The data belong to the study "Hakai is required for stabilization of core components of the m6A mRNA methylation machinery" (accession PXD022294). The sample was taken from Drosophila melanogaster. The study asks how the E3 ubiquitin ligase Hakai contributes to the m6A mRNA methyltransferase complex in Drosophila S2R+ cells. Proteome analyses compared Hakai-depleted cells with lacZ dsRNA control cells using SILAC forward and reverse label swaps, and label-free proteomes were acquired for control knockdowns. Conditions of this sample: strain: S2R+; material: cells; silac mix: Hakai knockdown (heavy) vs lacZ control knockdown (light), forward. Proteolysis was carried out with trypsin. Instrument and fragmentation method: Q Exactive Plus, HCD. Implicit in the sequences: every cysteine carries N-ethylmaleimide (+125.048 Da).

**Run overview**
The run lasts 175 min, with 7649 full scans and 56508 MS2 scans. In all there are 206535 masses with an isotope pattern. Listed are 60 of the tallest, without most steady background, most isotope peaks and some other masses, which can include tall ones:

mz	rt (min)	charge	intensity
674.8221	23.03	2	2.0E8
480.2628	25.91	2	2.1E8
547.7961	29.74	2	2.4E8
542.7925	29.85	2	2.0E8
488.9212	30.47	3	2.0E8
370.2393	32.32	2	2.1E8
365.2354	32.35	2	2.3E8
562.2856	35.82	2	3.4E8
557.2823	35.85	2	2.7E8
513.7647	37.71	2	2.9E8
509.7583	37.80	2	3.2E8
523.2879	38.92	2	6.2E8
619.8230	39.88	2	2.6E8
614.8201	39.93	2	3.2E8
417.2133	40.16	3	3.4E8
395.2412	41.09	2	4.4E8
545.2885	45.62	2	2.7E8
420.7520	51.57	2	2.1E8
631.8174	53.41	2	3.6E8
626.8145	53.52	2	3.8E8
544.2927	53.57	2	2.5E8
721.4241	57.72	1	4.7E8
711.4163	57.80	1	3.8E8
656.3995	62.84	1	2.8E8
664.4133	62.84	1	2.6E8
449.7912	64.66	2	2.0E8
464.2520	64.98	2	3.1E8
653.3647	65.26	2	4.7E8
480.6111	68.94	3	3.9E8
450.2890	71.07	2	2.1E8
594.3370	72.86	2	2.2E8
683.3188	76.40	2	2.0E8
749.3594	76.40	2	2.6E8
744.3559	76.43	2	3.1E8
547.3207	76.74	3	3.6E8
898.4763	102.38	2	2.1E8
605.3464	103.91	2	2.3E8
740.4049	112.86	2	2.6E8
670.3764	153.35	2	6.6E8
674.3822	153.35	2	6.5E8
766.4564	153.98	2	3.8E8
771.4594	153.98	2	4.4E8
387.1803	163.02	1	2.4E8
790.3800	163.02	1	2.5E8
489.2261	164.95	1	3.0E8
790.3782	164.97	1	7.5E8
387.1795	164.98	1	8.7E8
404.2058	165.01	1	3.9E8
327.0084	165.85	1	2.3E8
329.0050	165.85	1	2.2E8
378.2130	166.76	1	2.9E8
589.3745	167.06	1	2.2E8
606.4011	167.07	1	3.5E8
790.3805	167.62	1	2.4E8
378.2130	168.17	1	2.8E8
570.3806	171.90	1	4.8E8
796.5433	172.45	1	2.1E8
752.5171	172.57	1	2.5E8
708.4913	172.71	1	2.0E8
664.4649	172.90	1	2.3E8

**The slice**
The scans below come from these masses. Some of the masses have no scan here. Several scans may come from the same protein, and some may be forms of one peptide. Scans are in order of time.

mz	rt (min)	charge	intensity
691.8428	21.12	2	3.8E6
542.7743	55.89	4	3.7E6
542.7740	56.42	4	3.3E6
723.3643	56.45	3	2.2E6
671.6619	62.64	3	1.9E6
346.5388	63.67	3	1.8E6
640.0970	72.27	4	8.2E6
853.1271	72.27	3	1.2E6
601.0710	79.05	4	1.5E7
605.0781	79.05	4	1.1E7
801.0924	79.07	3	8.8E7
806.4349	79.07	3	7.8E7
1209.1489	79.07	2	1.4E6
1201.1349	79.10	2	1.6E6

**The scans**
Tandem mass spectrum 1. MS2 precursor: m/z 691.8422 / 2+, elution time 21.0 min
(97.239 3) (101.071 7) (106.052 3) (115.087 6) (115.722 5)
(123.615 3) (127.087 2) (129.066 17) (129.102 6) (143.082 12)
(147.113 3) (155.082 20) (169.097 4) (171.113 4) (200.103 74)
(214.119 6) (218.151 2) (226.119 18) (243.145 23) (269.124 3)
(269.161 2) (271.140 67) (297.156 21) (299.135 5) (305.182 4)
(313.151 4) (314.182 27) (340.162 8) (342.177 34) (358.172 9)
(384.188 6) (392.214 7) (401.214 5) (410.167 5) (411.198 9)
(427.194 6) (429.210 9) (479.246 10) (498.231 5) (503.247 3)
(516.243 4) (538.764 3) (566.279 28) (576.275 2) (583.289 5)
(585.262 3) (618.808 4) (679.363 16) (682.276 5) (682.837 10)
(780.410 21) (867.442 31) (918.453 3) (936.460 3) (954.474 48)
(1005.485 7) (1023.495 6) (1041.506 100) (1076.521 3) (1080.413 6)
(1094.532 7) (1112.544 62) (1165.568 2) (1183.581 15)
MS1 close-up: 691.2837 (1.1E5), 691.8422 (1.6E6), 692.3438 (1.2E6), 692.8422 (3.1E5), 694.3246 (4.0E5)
Peak identities: {"y1": 147.113, "y2": 218.151, "y3": 305.182, "y4": 392.214, "y5": 479.246, "y6": 566.279, "y7": 679.363, "y8": 780.410, "y9": 867.442, "y10": 954.474, "y11": 1041.506, "y12": 1112.544, "y13": 1183.581, "b2": 129.066, "b3": 200.103, "b4": 271.140, "b5": 342.177, "b6": 429.210, "b7": 516.243, "y1-H2O": 129.102, "y10-H2O": 936.460, "y11-H2O": 1023.495, "y12-H2O": 1094.532, "y13-H2O": 1165.568, "y13-H2O²⁺": 583.289, "y14-H2O²⁺": 618.808, "b6-H2O": 411.198, "b7-H2O": 498.231, "b8-H2O": 585.262, "a2": 101.071, "a4": 243.145, "a5": 314.182, "a6": 401.214, "parent-H2O²⁺": 682.837, "internal AA-CO": 115.087, "internal AA": 143.082, "internal AAA": 214.119}
Call: GAAAASSSTISSSSAK
Conf.: secure, 99%
From: Nuclear autoantigenic sperm protein homolog (Nasp, Q9I7K6)

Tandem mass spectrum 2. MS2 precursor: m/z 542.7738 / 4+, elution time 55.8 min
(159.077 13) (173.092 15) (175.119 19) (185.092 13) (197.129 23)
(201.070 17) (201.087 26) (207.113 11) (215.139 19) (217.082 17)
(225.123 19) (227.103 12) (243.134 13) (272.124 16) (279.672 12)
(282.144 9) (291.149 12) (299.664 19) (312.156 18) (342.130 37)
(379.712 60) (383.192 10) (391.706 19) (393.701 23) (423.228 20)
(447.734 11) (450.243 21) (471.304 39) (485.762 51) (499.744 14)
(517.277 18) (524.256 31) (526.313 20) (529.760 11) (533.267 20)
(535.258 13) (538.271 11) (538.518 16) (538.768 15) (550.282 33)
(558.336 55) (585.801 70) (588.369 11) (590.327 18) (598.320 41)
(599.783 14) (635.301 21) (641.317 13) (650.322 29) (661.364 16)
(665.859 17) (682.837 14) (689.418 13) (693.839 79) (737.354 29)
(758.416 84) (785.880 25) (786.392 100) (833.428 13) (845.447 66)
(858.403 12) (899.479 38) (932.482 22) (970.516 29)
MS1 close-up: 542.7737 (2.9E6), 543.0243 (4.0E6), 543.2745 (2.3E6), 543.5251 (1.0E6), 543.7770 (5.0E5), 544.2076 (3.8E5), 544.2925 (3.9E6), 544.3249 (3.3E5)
Peak identities: {"y1": 175.119, "y4": 471.304, "y5": 558.336, "y5²⁺": 279.672, "y6": 786.392, "y6²⁺": 393.701, "y7": 899.479, "y7²⁺": 450.243, "y8": 970.516, "y8²⁺": 485.762, "y9²⁺": 550.282, "y10²⁺": 585.801, "y11²⁺": 650.322, "y12²⁺": 693.839, "y13²⁺": 737.354, "y14²⁺": 785.880, "y14³⁺": 524.256, "b5": 598.320, "b5²⁺": 299.664, "b7²⁺": 391.706, "b9²⁺": 499.744, "b10²⁺": 535.258, "b11²⁺": 599.783, "b12²⁺": 635.301, "y11-H2O²⁺": 641.317, "b5-NH3²⁺": 291.149, "b7-NH3²⁺": 383.192, "b13-H2O²⁺": 682.837, "parent-H2O⁴⁺": 538.271, "parent-NH3⁴⁺": 538.518, "internal EA-CO": 173.092, "internal PS": 185.092, "internal EA": 201.087, "internal SE": 217.082, "internal PE": 227.103, "internal PSS": 272.124, "internal PED": 342.130, "parent-NH3⁴⁺+i": 538.768}
Call: KKPEDPSSEAEALCSPAKR
Conf.: secure, 99%
From: Nuclear autoantigenic sperm protein homolog (Nasp, Q9I7K6)

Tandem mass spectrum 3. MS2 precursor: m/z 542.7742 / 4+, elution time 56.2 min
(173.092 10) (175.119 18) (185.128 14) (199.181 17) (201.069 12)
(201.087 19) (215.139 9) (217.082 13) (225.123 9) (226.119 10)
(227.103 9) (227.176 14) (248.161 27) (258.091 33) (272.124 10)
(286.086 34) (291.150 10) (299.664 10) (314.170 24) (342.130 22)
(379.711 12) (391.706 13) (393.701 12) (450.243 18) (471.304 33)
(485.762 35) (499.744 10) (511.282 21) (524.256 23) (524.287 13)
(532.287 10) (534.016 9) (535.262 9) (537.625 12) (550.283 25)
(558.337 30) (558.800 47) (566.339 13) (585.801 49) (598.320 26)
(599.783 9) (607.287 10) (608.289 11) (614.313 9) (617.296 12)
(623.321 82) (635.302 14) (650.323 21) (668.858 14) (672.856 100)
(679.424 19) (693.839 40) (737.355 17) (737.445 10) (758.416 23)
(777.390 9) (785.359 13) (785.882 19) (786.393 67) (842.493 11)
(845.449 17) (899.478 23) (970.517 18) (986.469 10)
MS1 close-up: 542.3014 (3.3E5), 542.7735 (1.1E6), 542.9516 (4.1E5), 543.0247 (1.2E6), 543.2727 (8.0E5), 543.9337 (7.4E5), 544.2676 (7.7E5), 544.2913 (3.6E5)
Same precursor as scan 2 and at about the same time. Shared peaks include that scan's y8²⁺, y9²⁺, y10²⁺, y11²⁺, y12²⁺, y13²⁺, y14²⁺ and y14³⁺.
Peak identities: {"y1": 175.119, "y4": 471.304, "y5": 558.337, "y6": 786.393, "y6²⁺": 393.701, "y7": 899.478, "y7²⁺": 450.243, "y8": 970.517, "y8²⁺": 485.762, "y9²⁺": 550.283, "y10²⁺": 585.801, "y11²⁺": 650.323, "y12²⁺": 693.839, "y13²⁺": 737.355, "y14²⁺": 785.882, "y14³⁺": 524.256, "b5": 598.320, "b5²⁺": 299.664, "b7²⁺": 391.706, "b9²⁺": 499.744, "b10²⁺": 535.262, "b11²⁺": 599.783, "b12²⁺": 635.302, "b5-NH3²⁺": 291.150, "internal EA-CO": 173.092, "internal AL": 185.128, "internal EA": 201.087, "internal SE": 217.082, "internal PE": 227.103, "internal PSS": 272.124, "internal EAL": 314.170, "internal PED": 342.130}
Call: KKPEDPSSEAEALCSPAKR
Conf.: secure, 99%
From: Nuclear autoantigenic sperm protein homolog (Nasp, Q9I7K6)

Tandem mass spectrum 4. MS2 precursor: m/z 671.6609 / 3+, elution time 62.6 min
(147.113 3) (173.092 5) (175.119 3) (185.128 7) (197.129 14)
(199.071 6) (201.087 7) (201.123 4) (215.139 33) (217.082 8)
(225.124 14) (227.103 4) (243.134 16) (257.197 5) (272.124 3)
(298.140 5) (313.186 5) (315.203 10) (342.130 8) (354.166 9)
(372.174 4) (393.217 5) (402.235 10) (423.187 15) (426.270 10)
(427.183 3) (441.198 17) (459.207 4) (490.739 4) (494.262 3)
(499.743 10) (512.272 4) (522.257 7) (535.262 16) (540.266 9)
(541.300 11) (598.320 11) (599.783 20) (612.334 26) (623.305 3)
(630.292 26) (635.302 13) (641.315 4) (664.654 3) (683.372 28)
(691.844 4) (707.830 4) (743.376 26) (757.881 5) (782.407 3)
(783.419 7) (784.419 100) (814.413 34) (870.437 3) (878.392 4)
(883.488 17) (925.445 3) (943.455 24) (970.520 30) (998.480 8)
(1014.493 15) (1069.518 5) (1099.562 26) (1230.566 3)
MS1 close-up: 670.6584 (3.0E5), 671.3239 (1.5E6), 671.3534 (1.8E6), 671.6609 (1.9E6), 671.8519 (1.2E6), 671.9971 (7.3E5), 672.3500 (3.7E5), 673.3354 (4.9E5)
Peak identities: {"y1": 147.113, "y3": 315.203, "y4": 402.235, "y5": 630.292, "y6": 743.376, "y7": 814.413, "y8": 943.455, "y9": 1014.493, "y11": 1230.566, "y13²⁺": 707.830, "y16²⁺": 878.392, "b2": 257.197, "b5": 598.320, "b7": 782.407, "b9": 998.480, "b9²⁺": 499.743, "b10": 1069.518, "b10²⁺": 535.262, "b11²⁺": 599.783, "b12²⁺": 635.302, "b13²⁺": 691.844, "y2-NH3": 201.123, "y8-H2O": 925.445, "b9-H2O²⁺": 490.739, "internal PSS": 272.124, "internal PED": 342.130}
Call: KKPEDPSSEAEALCSPAK isolated at M+1
Conf.: secure, 99%
From: Nuclear autoantigenic sperm protein homolog (Nasp, Q9I7K6)

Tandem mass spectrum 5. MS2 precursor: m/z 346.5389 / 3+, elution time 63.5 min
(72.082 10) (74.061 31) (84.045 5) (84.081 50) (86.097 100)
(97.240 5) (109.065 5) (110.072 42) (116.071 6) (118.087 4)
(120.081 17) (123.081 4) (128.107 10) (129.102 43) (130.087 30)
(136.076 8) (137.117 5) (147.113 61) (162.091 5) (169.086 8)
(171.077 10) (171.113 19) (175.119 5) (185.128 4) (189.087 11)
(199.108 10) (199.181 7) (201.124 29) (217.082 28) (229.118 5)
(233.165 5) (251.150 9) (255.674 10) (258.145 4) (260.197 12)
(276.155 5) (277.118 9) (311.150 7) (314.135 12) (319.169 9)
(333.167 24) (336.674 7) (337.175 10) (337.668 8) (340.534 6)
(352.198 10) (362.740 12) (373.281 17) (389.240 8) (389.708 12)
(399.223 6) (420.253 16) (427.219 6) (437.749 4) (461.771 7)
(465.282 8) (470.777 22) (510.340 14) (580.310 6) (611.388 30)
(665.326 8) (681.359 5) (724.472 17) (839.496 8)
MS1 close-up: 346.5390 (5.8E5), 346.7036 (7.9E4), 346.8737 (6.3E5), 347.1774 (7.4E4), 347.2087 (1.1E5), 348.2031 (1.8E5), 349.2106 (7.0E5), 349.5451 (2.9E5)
Peak identities: {"y1": 147.113, "y1²⁺": 74.061, "y2": 260.197, "y3": 373.281, "y4": 510.340, "y4²⁺": 255.674, "y5": 611.388, "y6": 724.472, "y6²⁺": 362.740, "y7": 839.496, "y7²⁺": 420.253, "y8²⁺": 470.777, "b2": 199.108, "b3": 314.135, "b4": 427.219, "b6": 665.326, "b6²⁺": 333.167, "b7²⁺": 389.708, "y1-H2O": 129.102, "y1-NH3": 130.087, "y8-H2O²⁺": 461.771, "a2": 171.113, "a4": 399.223, "parent-H2O³⁺": 340.534, "internal TD-CO": 189.087, "internal DI-CO": 201.124, "internal TD": 217.082, "internal DI": 229.118, "internal HL": 251.150, "internal ITH": 352.198, "internal ITHL": 465.282, "imm K-NH3": 84.081, "imm L/I": 86.097, "imm H": 110.072}
Call: PTDITHLIK
Conf.: secure, 99%
From: Nuclear autoantigenic sperm protein homolog (Nasp, Q9I7K6)

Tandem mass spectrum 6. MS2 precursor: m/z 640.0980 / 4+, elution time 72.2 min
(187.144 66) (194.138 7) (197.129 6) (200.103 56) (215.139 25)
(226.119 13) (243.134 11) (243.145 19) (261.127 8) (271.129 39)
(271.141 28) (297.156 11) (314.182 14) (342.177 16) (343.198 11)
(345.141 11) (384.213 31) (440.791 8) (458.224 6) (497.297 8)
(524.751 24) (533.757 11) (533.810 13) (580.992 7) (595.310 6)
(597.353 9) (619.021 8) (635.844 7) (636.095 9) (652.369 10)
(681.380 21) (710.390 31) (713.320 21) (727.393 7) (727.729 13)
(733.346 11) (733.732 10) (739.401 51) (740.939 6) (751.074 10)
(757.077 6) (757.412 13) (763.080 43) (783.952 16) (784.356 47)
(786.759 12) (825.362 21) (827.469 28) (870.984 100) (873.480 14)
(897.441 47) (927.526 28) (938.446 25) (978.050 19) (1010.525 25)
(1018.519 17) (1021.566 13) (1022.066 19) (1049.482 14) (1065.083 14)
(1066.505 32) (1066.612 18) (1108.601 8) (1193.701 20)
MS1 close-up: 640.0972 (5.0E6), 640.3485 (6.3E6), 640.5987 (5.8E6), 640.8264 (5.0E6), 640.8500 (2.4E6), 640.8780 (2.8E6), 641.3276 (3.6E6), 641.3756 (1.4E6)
Against scan 1, this peptide measures about 1174.69 Da heavier. The peaks in common include that scan's b3, b4 and b5.
Peak identities: {"y7²⁺": 440.791, "y10": 1193.701, "y10²⁺": 597.353, "y14²⁺": 783.952, "y15²⁺": 827.469, "y16²⁺": 870.984, "y16³⁺": 580.992, "y17²⁺": 927.526, "y18²⁺": 978.050, "y18³⁺": 652.369, "y19²⁺": 1021.566, "y19³⁺": 681.380, "y20²⁺": 1065.083, "y20³⁺": 710.390, "y21²⁺": 1108.601, "y21³⁺": 739.401, "y22³⁺": 763.080, "y23³⁺": 786.759, "b3": 200.103, "b4": 271.141, "b5": 342.177, "a4": 243.145, "a5": 314.182, "parent-NH3⁴⁺": 635.844, "parent-NH3⁴⁺+i": 636.095, "y19²⁺+i": 1022.066}
Call: GAAAASSSTISSSSAKPTDITHLIKR
Conf.: probable, 90%
From: Nuclear autoantigenic sperm protein homolog (Nasp, Q9I7K6)
Probable second peptide in the scan: TIQLDDGYEVK, charge 2, m/z 640.82; its peaks: b2 215.139, b3 343.198, y5 595.310, y7 825.362, y8 938.446, y9 1066.505

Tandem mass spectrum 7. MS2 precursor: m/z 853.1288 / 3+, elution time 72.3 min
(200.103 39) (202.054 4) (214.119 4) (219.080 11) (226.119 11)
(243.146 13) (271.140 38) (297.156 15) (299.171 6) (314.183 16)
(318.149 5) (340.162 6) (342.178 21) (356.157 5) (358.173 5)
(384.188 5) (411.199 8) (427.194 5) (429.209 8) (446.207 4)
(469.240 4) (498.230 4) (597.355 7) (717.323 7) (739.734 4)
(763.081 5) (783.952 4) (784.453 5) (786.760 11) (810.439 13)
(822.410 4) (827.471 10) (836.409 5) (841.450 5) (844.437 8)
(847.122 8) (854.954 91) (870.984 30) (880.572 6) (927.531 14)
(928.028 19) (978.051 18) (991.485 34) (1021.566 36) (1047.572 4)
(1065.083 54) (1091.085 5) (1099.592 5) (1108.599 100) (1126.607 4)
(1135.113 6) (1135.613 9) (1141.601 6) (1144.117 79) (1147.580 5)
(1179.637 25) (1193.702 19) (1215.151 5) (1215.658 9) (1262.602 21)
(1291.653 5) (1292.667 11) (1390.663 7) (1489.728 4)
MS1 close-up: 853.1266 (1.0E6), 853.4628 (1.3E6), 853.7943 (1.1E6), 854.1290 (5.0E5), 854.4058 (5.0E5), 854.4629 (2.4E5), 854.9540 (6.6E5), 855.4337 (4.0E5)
Same neutral mass as scan 6, in a different charge state and at about the same time. Recurring here: scan 6's y15²⁺, y16²⁺, y17²⁺, y18²⁺, y19²⁺, y20²⁺, y21²⁺ and y23³⁺.
Peak identities: {"y7": 880.572, "y10": 1193.702, "y10²⁺": 597.355, "y14²⁺": 783.952, "y15²⁺": 827.471, "y16²⁺": 870.984, "y17²⁺": 927.531, "y18²⁺": 978.051, "y19²⁺": 1021.566, "y20²⁺": 1065.083, "y21²⁺": 1108.599, "y22²⁺": 1144.117, "y23²⁺": 1179.637, "y23³⁺": 786.760, "y24²⁺": 1215.151, "y24³⁺": 810.439, "b3": 200.103, "b4": 271.140, "b5": 342.178, "b6": 429.209, "y21-H2O²⁺": 1099.592, "y22-H2O²⁺": 1135.113, "y22-NH3²⁺": 1135.613, "b6-H2O": 411.199, "b7-H2O": 498.230, "a4": 243.146, "a5": 314.183, "parent-H2O³⁺": 847.122, "internal AAA": 214.119, "y14²⁺+i": 784.453, "y17²⁺+i": 928.028, "y24²⁺+i": 1215.658}
Call: GAAAASSSTISSSSAKPTDITHLIKR
Conf.: secure, 99%
From: Nuclear autoantigenic sperm protein homolog (Nasp, Q9I7K6)

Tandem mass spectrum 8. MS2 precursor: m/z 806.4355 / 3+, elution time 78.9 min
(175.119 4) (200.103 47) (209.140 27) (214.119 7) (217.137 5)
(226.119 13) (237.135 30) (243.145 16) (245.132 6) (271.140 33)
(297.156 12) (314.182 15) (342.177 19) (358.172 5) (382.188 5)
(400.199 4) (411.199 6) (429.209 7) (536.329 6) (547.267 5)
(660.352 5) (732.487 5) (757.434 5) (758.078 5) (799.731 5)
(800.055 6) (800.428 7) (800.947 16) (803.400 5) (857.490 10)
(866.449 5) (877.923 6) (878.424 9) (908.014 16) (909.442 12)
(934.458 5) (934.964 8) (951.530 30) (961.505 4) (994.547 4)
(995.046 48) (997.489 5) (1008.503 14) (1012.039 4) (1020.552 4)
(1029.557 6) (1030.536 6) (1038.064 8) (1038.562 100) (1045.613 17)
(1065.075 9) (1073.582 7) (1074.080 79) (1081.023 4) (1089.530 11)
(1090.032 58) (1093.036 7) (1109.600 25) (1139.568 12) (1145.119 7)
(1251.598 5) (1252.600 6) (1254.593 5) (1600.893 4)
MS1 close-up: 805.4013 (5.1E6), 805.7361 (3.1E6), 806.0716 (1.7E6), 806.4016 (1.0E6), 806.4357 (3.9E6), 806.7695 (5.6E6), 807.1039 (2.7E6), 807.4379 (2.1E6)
Relative to scan 6, the neutral mass is about 140.08 Da lighter. Recurring here: scan 6's b3, b4 and b5. Moved by the same mass, divided by the ion's charge: that scan's y15²⁺ to 757.434 (y14²⁺ here), y16²⁺ to 800.947 (y15²⁺ here), y17²⁺ to 857.490 (y16²⁺ here), y18²⁺ to 908.014 (y17²⁺ here), y19²⁺ to 951.530 (y18²⁺ here).
Peak identities: {"y6": 732.487, "y9": 1045.613, "y14²⁺": 757.434, "y15": 1600.893, "y15²⁺": 800.947, "y16²⁺": 857.490, "y17²⁺": 908.014, "y18²⁺": 951.530, "y19²⁺": 995.046, "y20²⁺": 1038.562, "y21²⁺": 1074.080, "y22²⁺": 1109.600, "y23²⁺": 1145.119, "b3": 200.103, "b4": 271.140, "b5": 342.177, "b6": 429.209, "y20-H2O²⁺": 1029.557, "y21-H2O²⁺": 1065.075, "b6-H2O": 411.199, "a4": 243.145, "a5": 314.182, "parent-H2O³⁺": 800.428, "internal AAA": 214.119}
Call: GAAAASSSTISSSSAK[Label:13C(6)15N(2)]PTDITHLIK[Label:13C(6)15N(2)]
Conf.: secure, 99%
From: Nuclear autoantigenic sperm protein homolog (Nasp, Q9I7K6)

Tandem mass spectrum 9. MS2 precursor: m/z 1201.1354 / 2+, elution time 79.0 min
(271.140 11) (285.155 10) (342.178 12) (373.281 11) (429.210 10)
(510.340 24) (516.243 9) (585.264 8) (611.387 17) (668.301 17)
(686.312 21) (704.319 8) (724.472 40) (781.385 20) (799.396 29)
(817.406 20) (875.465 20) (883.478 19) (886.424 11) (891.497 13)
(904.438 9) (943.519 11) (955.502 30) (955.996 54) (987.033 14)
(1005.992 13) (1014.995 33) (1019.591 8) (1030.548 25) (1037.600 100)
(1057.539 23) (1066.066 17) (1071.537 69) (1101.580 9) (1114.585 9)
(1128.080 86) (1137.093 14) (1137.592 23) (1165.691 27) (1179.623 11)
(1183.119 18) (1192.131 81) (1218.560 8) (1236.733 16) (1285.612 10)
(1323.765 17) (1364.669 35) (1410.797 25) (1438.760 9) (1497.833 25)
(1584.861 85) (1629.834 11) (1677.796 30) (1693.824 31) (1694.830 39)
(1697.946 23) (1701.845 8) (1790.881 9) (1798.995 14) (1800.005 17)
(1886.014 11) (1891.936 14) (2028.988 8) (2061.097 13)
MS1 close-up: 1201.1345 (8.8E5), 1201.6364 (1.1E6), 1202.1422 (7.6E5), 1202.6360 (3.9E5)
Against scan 8, this peptide measures about 16.03 Da lighter. Recurring here: that scan's b4, b5 and b6. Shifted by that mass, divided by the ion's charge: that scan's y15 to 1584.861, y18²⁺ to 943.519, y19²⁺ to 987.033, y20²⁺ to 1030.548, y21²⁺ to 1066.066.
Peak identities: {"y3": 373.281, "y4": 510.340, "y5": 611.387, "y6": 724.472, "y9": 1037.600, "y10": 1165.691, "y11": 1236.733, "y12": 1323.765, "y13": 1410.797, "y14": 1497.833, "y15": 1584.861, "y16": 1697.946, "y17": 1798.995, "y18": 1886.014, "y18²⁺": 943.519, "y19²⁺": 987.033, "y20²⁺": 1030.548, "y21²⁺": 1066.066, "y22²⁺": 1101.580, "b4": 271.140, "b5": 342.178, "b6": 429.210, "b7": 516.243, "b9": 704.319, "b10": 817.406, "b11": 904.438, "b16": 1364.669, "b19": 1677.796, "b20": 1790.881, "b21": 1891.936, "b22": 2028.988, "b22²⁺": 1014.995, "b23²⁺": 1071.537, "b24²⁺": 1128.080, "y9-H2O": 1019.591, "b8-H2O": 585.264, "b9-H2O": 686.312, "b10-H2O": 799.396, "b11-H2O": 886.424, "b15-H2O": 1218.560, "b22-H2O²⁺": 1005.992, "parent-H2O²⁺": 1192.131, "internal AAAA": 285.155, "y17+i": 1800.005}
Call: GAAAASSSTISSSSAKPTDITHLIK
Conf.: secure, 99%
From: Nuclear autoantigenic sperm protein homolog (Nasp, Q9I7K6)

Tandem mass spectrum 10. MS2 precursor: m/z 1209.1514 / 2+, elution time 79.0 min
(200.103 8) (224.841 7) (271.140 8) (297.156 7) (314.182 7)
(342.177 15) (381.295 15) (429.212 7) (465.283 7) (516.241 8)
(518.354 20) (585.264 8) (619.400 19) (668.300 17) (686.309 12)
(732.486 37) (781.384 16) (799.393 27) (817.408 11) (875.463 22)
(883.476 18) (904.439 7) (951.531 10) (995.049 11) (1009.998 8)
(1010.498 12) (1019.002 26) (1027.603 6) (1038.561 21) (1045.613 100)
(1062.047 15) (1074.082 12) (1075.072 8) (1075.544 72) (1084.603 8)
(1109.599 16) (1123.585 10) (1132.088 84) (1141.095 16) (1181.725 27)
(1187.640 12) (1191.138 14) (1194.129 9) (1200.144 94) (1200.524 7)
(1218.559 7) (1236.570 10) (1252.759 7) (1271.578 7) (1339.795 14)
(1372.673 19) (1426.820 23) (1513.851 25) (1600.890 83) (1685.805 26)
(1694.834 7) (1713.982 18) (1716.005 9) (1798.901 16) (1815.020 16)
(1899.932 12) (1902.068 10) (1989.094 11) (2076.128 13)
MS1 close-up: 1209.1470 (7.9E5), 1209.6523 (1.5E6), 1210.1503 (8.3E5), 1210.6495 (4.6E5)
The same neutral mass as scan 8, at another charge and at about the same time. Shared peaks include that scan's y6, y9, y15, y18²⁺, y19²⁺, y20²⁺, y21²⁺ and y22²⁺.
Peak identities: {"y3": 381.295, "y4": 518.354, "y5": 619.400, "y6": 732.486, "y9": 1045.613, "y10": 1181.725, "y11": 1252.759, "y12": 1339.795, "y13": 1426.820, "y14": 1513.851, "y15": 1600.890, "y16": 1713.982, "y17": 1815.020, "y18": 1902.068, "y18²⁺": 951.531, "y19": 1989.094, "y19²⁺": 995.049, "y20": 2076.128, "y20²⁺": 1038.561, "y21²⁺": 1074.082, "y22²⁺": 1109.599, "b3": 200.103, "b4": 271.140, "b5": 342.177, "b6": 429.212, "b7": 516.241, "b10": 817.408, "b11": 904.439, "b15": 1236.570, "b16": 1372.673, "b19": 1685.805, "b20": 1798.901, "b21": 1899.932, "b22²⁺": 1019.002, "b23²⁺": 1075.544, "b24²⁺": 1132.088, "y9-H2O": 1027.603, "b8-H2O": 585.264, "b9-H2O": 686.309, "b10-H2O": 799.393, "b15-H2O": 1218.559, "b22-H2O²⁺": 1009.998, "b22-NH3²⁺": 1010.498, "b24-NH3²⁺": 1123.585, "a5": 314.182, "parent-H2O²⁺": 1200.144, "internal ITHL": 465.283}
Call: GAAAASSSTISSSSAK[Label:13C(6)15N(2)]PTDITHLIK[Label:13C(6)15N(2)]
Conf.: secure, 99%
From: Nuclear autoantigenic sperm protein homolog (Nasp, Q9I7K6)

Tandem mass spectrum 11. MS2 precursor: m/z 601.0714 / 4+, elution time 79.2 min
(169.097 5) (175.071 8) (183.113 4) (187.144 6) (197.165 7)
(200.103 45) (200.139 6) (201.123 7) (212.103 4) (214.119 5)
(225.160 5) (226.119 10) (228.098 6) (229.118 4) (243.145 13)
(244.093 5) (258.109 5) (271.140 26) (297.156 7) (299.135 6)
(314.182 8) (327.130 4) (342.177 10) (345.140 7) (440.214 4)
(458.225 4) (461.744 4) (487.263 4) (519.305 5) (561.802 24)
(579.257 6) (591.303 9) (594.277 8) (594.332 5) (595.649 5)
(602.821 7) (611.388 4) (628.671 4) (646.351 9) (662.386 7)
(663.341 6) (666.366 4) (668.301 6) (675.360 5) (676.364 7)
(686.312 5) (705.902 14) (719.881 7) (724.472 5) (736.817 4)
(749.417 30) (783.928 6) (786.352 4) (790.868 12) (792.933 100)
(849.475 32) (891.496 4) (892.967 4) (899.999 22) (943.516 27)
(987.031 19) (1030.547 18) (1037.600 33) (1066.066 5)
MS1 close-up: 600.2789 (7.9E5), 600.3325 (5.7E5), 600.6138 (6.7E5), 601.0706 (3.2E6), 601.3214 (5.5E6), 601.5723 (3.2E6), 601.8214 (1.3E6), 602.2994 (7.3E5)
Same neutral mass as scan 9, in a different charge state and at about the same time. Recurring here: that scan's b5, y5, y6, y9, y18²⁺, y19²⁺, y20²⁺ and y21²⁺.
Peak identities: {"y3²⁺": 187.144, "y5": 611.388, "y6": 724.472, "y9": 1037.600, "y9²⁺": 519.305, "y12²⁺": 662.386, "y13²⁺": 705.902, "y14²⁺": 749.417, "y15²⁺": 792.933, "y16²⁺": 849.475, "y17²⁺": 899.999, "y18²⁺": 943.516, "y19²⁺": 987.031, "y20²⁺": 1030.547, "y21²⁺": 1066.066, "b3": 200.103, "b4": 271.140, "b5": 342.177, "y15-H2O²⁺": 783.928, "b9-H2O": 686.312, "a4": 243.145, "a5": 314.182, "internal SS": 175.071, "internal IS-H2O": 183.113, "internal AK": 200.139, "internal IS": 201.123, "internal AAA": 214.119, "internal DI": 229.118}
Call: GAAAASSSTISSSSAKPTDITHLIK
Conf.: secure, 99%
From: Nuclear autoantigenic sperm protein homolog (Nasp, Q9I7K6)

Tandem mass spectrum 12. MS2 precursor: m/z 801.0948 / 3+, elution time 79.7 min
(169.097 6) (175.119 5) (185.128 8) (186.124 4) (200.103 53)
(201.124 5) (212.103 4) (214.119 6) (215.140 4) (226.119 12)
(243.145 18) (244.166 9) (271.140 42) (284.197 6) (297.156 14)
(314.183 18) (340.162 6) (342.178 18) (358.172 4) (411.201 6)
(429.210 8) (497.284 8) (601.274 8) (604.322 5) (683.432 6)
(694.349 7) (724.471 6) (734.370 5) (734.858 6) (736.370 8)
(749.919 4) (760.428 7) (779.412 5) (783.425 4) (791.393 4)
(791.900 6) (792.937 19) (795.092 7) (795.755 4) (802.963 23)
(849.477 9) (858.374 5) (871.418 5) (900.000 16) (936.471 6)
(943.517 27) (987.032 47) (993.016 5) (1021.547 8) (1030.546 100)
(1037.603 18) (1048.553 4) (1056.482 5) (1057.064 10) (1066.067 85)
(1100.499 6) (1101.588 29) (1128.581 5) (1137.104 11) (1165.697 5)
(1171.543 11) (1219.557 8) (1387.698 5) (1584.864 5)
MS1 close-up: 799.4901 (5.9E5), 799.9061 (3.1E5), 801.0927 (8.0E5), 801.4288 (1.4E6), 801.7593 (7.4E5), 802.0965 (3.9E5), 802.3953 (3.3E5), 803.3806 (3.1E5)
Same neutral mass as scan 11, in a different charge state. Shared peaks include scan 11's y9, y15²⁺, y16²⁺, y17²⁺, y18²⁺, y19²⁺, y20²⁺ and y21²⁺.
Peak identities: {"y6": 724.471, "y9": 1037.603, "y10": 1165.697, "y15": 1584.864, "y15²⁺": 792.937, "y16²⁺": 849.477, "y17²⁺": 900.000, "y18²⁺": 943.517, "y19²⁺": 987.032, "y20²⁺": 1030.546, "y21²⁺": 1066.067, "y22²⁺": 1101.588, "y23²⁺": 1137.104, "b3": 200.103, "b4": 271.140, "b5": 342.178, "b6": 429.210, "y20-H2O²⁺": 1021.547, "y21-H2O²⁺": 1057.064, "b6-H2O": 411.201, "a4": 243.145, "a5": 314.183, "parent-H2O³⁺": 795.092, "internal IS": 201.124, "internal AAA": 214.119, "internal TI": 215.140}
Call: GAAAASSSTISSSSAKPTDITHLIK
Conf.: secure, 99%
From: Nuclear autoantigenic sperm protein homolog (Nasp, Q9I7K6)

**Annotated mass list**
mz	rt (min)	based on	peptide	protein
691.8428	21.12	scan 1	GAAAASSSTISSSSAK	Nasp
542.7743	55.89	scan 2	KKPEDPSSEAEALCSPAKR	Nasp
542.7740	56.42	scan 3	KKPEDPSSEAEALCSPAKR	Nasp
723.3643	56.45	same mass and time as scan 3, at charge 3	KKPEDPSSEAEALCSPAKR	Nasp
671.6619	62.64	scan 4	KKPEDPSSEAEALCSPAK isolated at M+1	Nasp
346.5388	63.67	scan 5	PTDITHLIK	Nasp
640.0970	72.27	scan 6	GAAAASSSTISSSSAKPTDITHLIKR	Nasp
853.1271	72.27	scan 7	GAAAASSSTISSSSAKPTDITHLIKR	Nasp
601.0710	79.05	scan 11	GAAAASSSTISSSSAKPTDITHLIK	Nasp
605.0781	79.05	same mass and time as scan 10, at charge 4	GAAAASSSTISSSSAK[Label:13C(6)15N(2)]PTDITHLIK[Label:13C(6)15N(2)]	Nasp
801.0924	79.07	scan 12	GAAAASSSTISSSSAKPTDITHLIK	Nasp
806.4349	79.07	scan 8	GAAAASSSTISSSSAK[Label:13C(6)15N(2)]PTDITHLIK[Label:13C(6)15N(2)]	Nasp
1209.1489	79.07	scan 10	GAAAASSSTISSSSAK[Label:13C(6)15N(2)]PTDITHLIK[Label:13C(6)15N(2)]	Nasp
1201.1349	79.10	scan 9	GAAAASSSTISSSSAKPTDITHLIK	Nasp

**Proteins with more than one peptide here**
- Scans 1, 2, 3, 4, 5, 6, 7, 8, 9, 10, 11 and 12: 6 peptides of Nuclear autoantigenic sperm protein homolog (Nasp, Q9I7K6). These scans cover residues 445-489 of its 492 residues.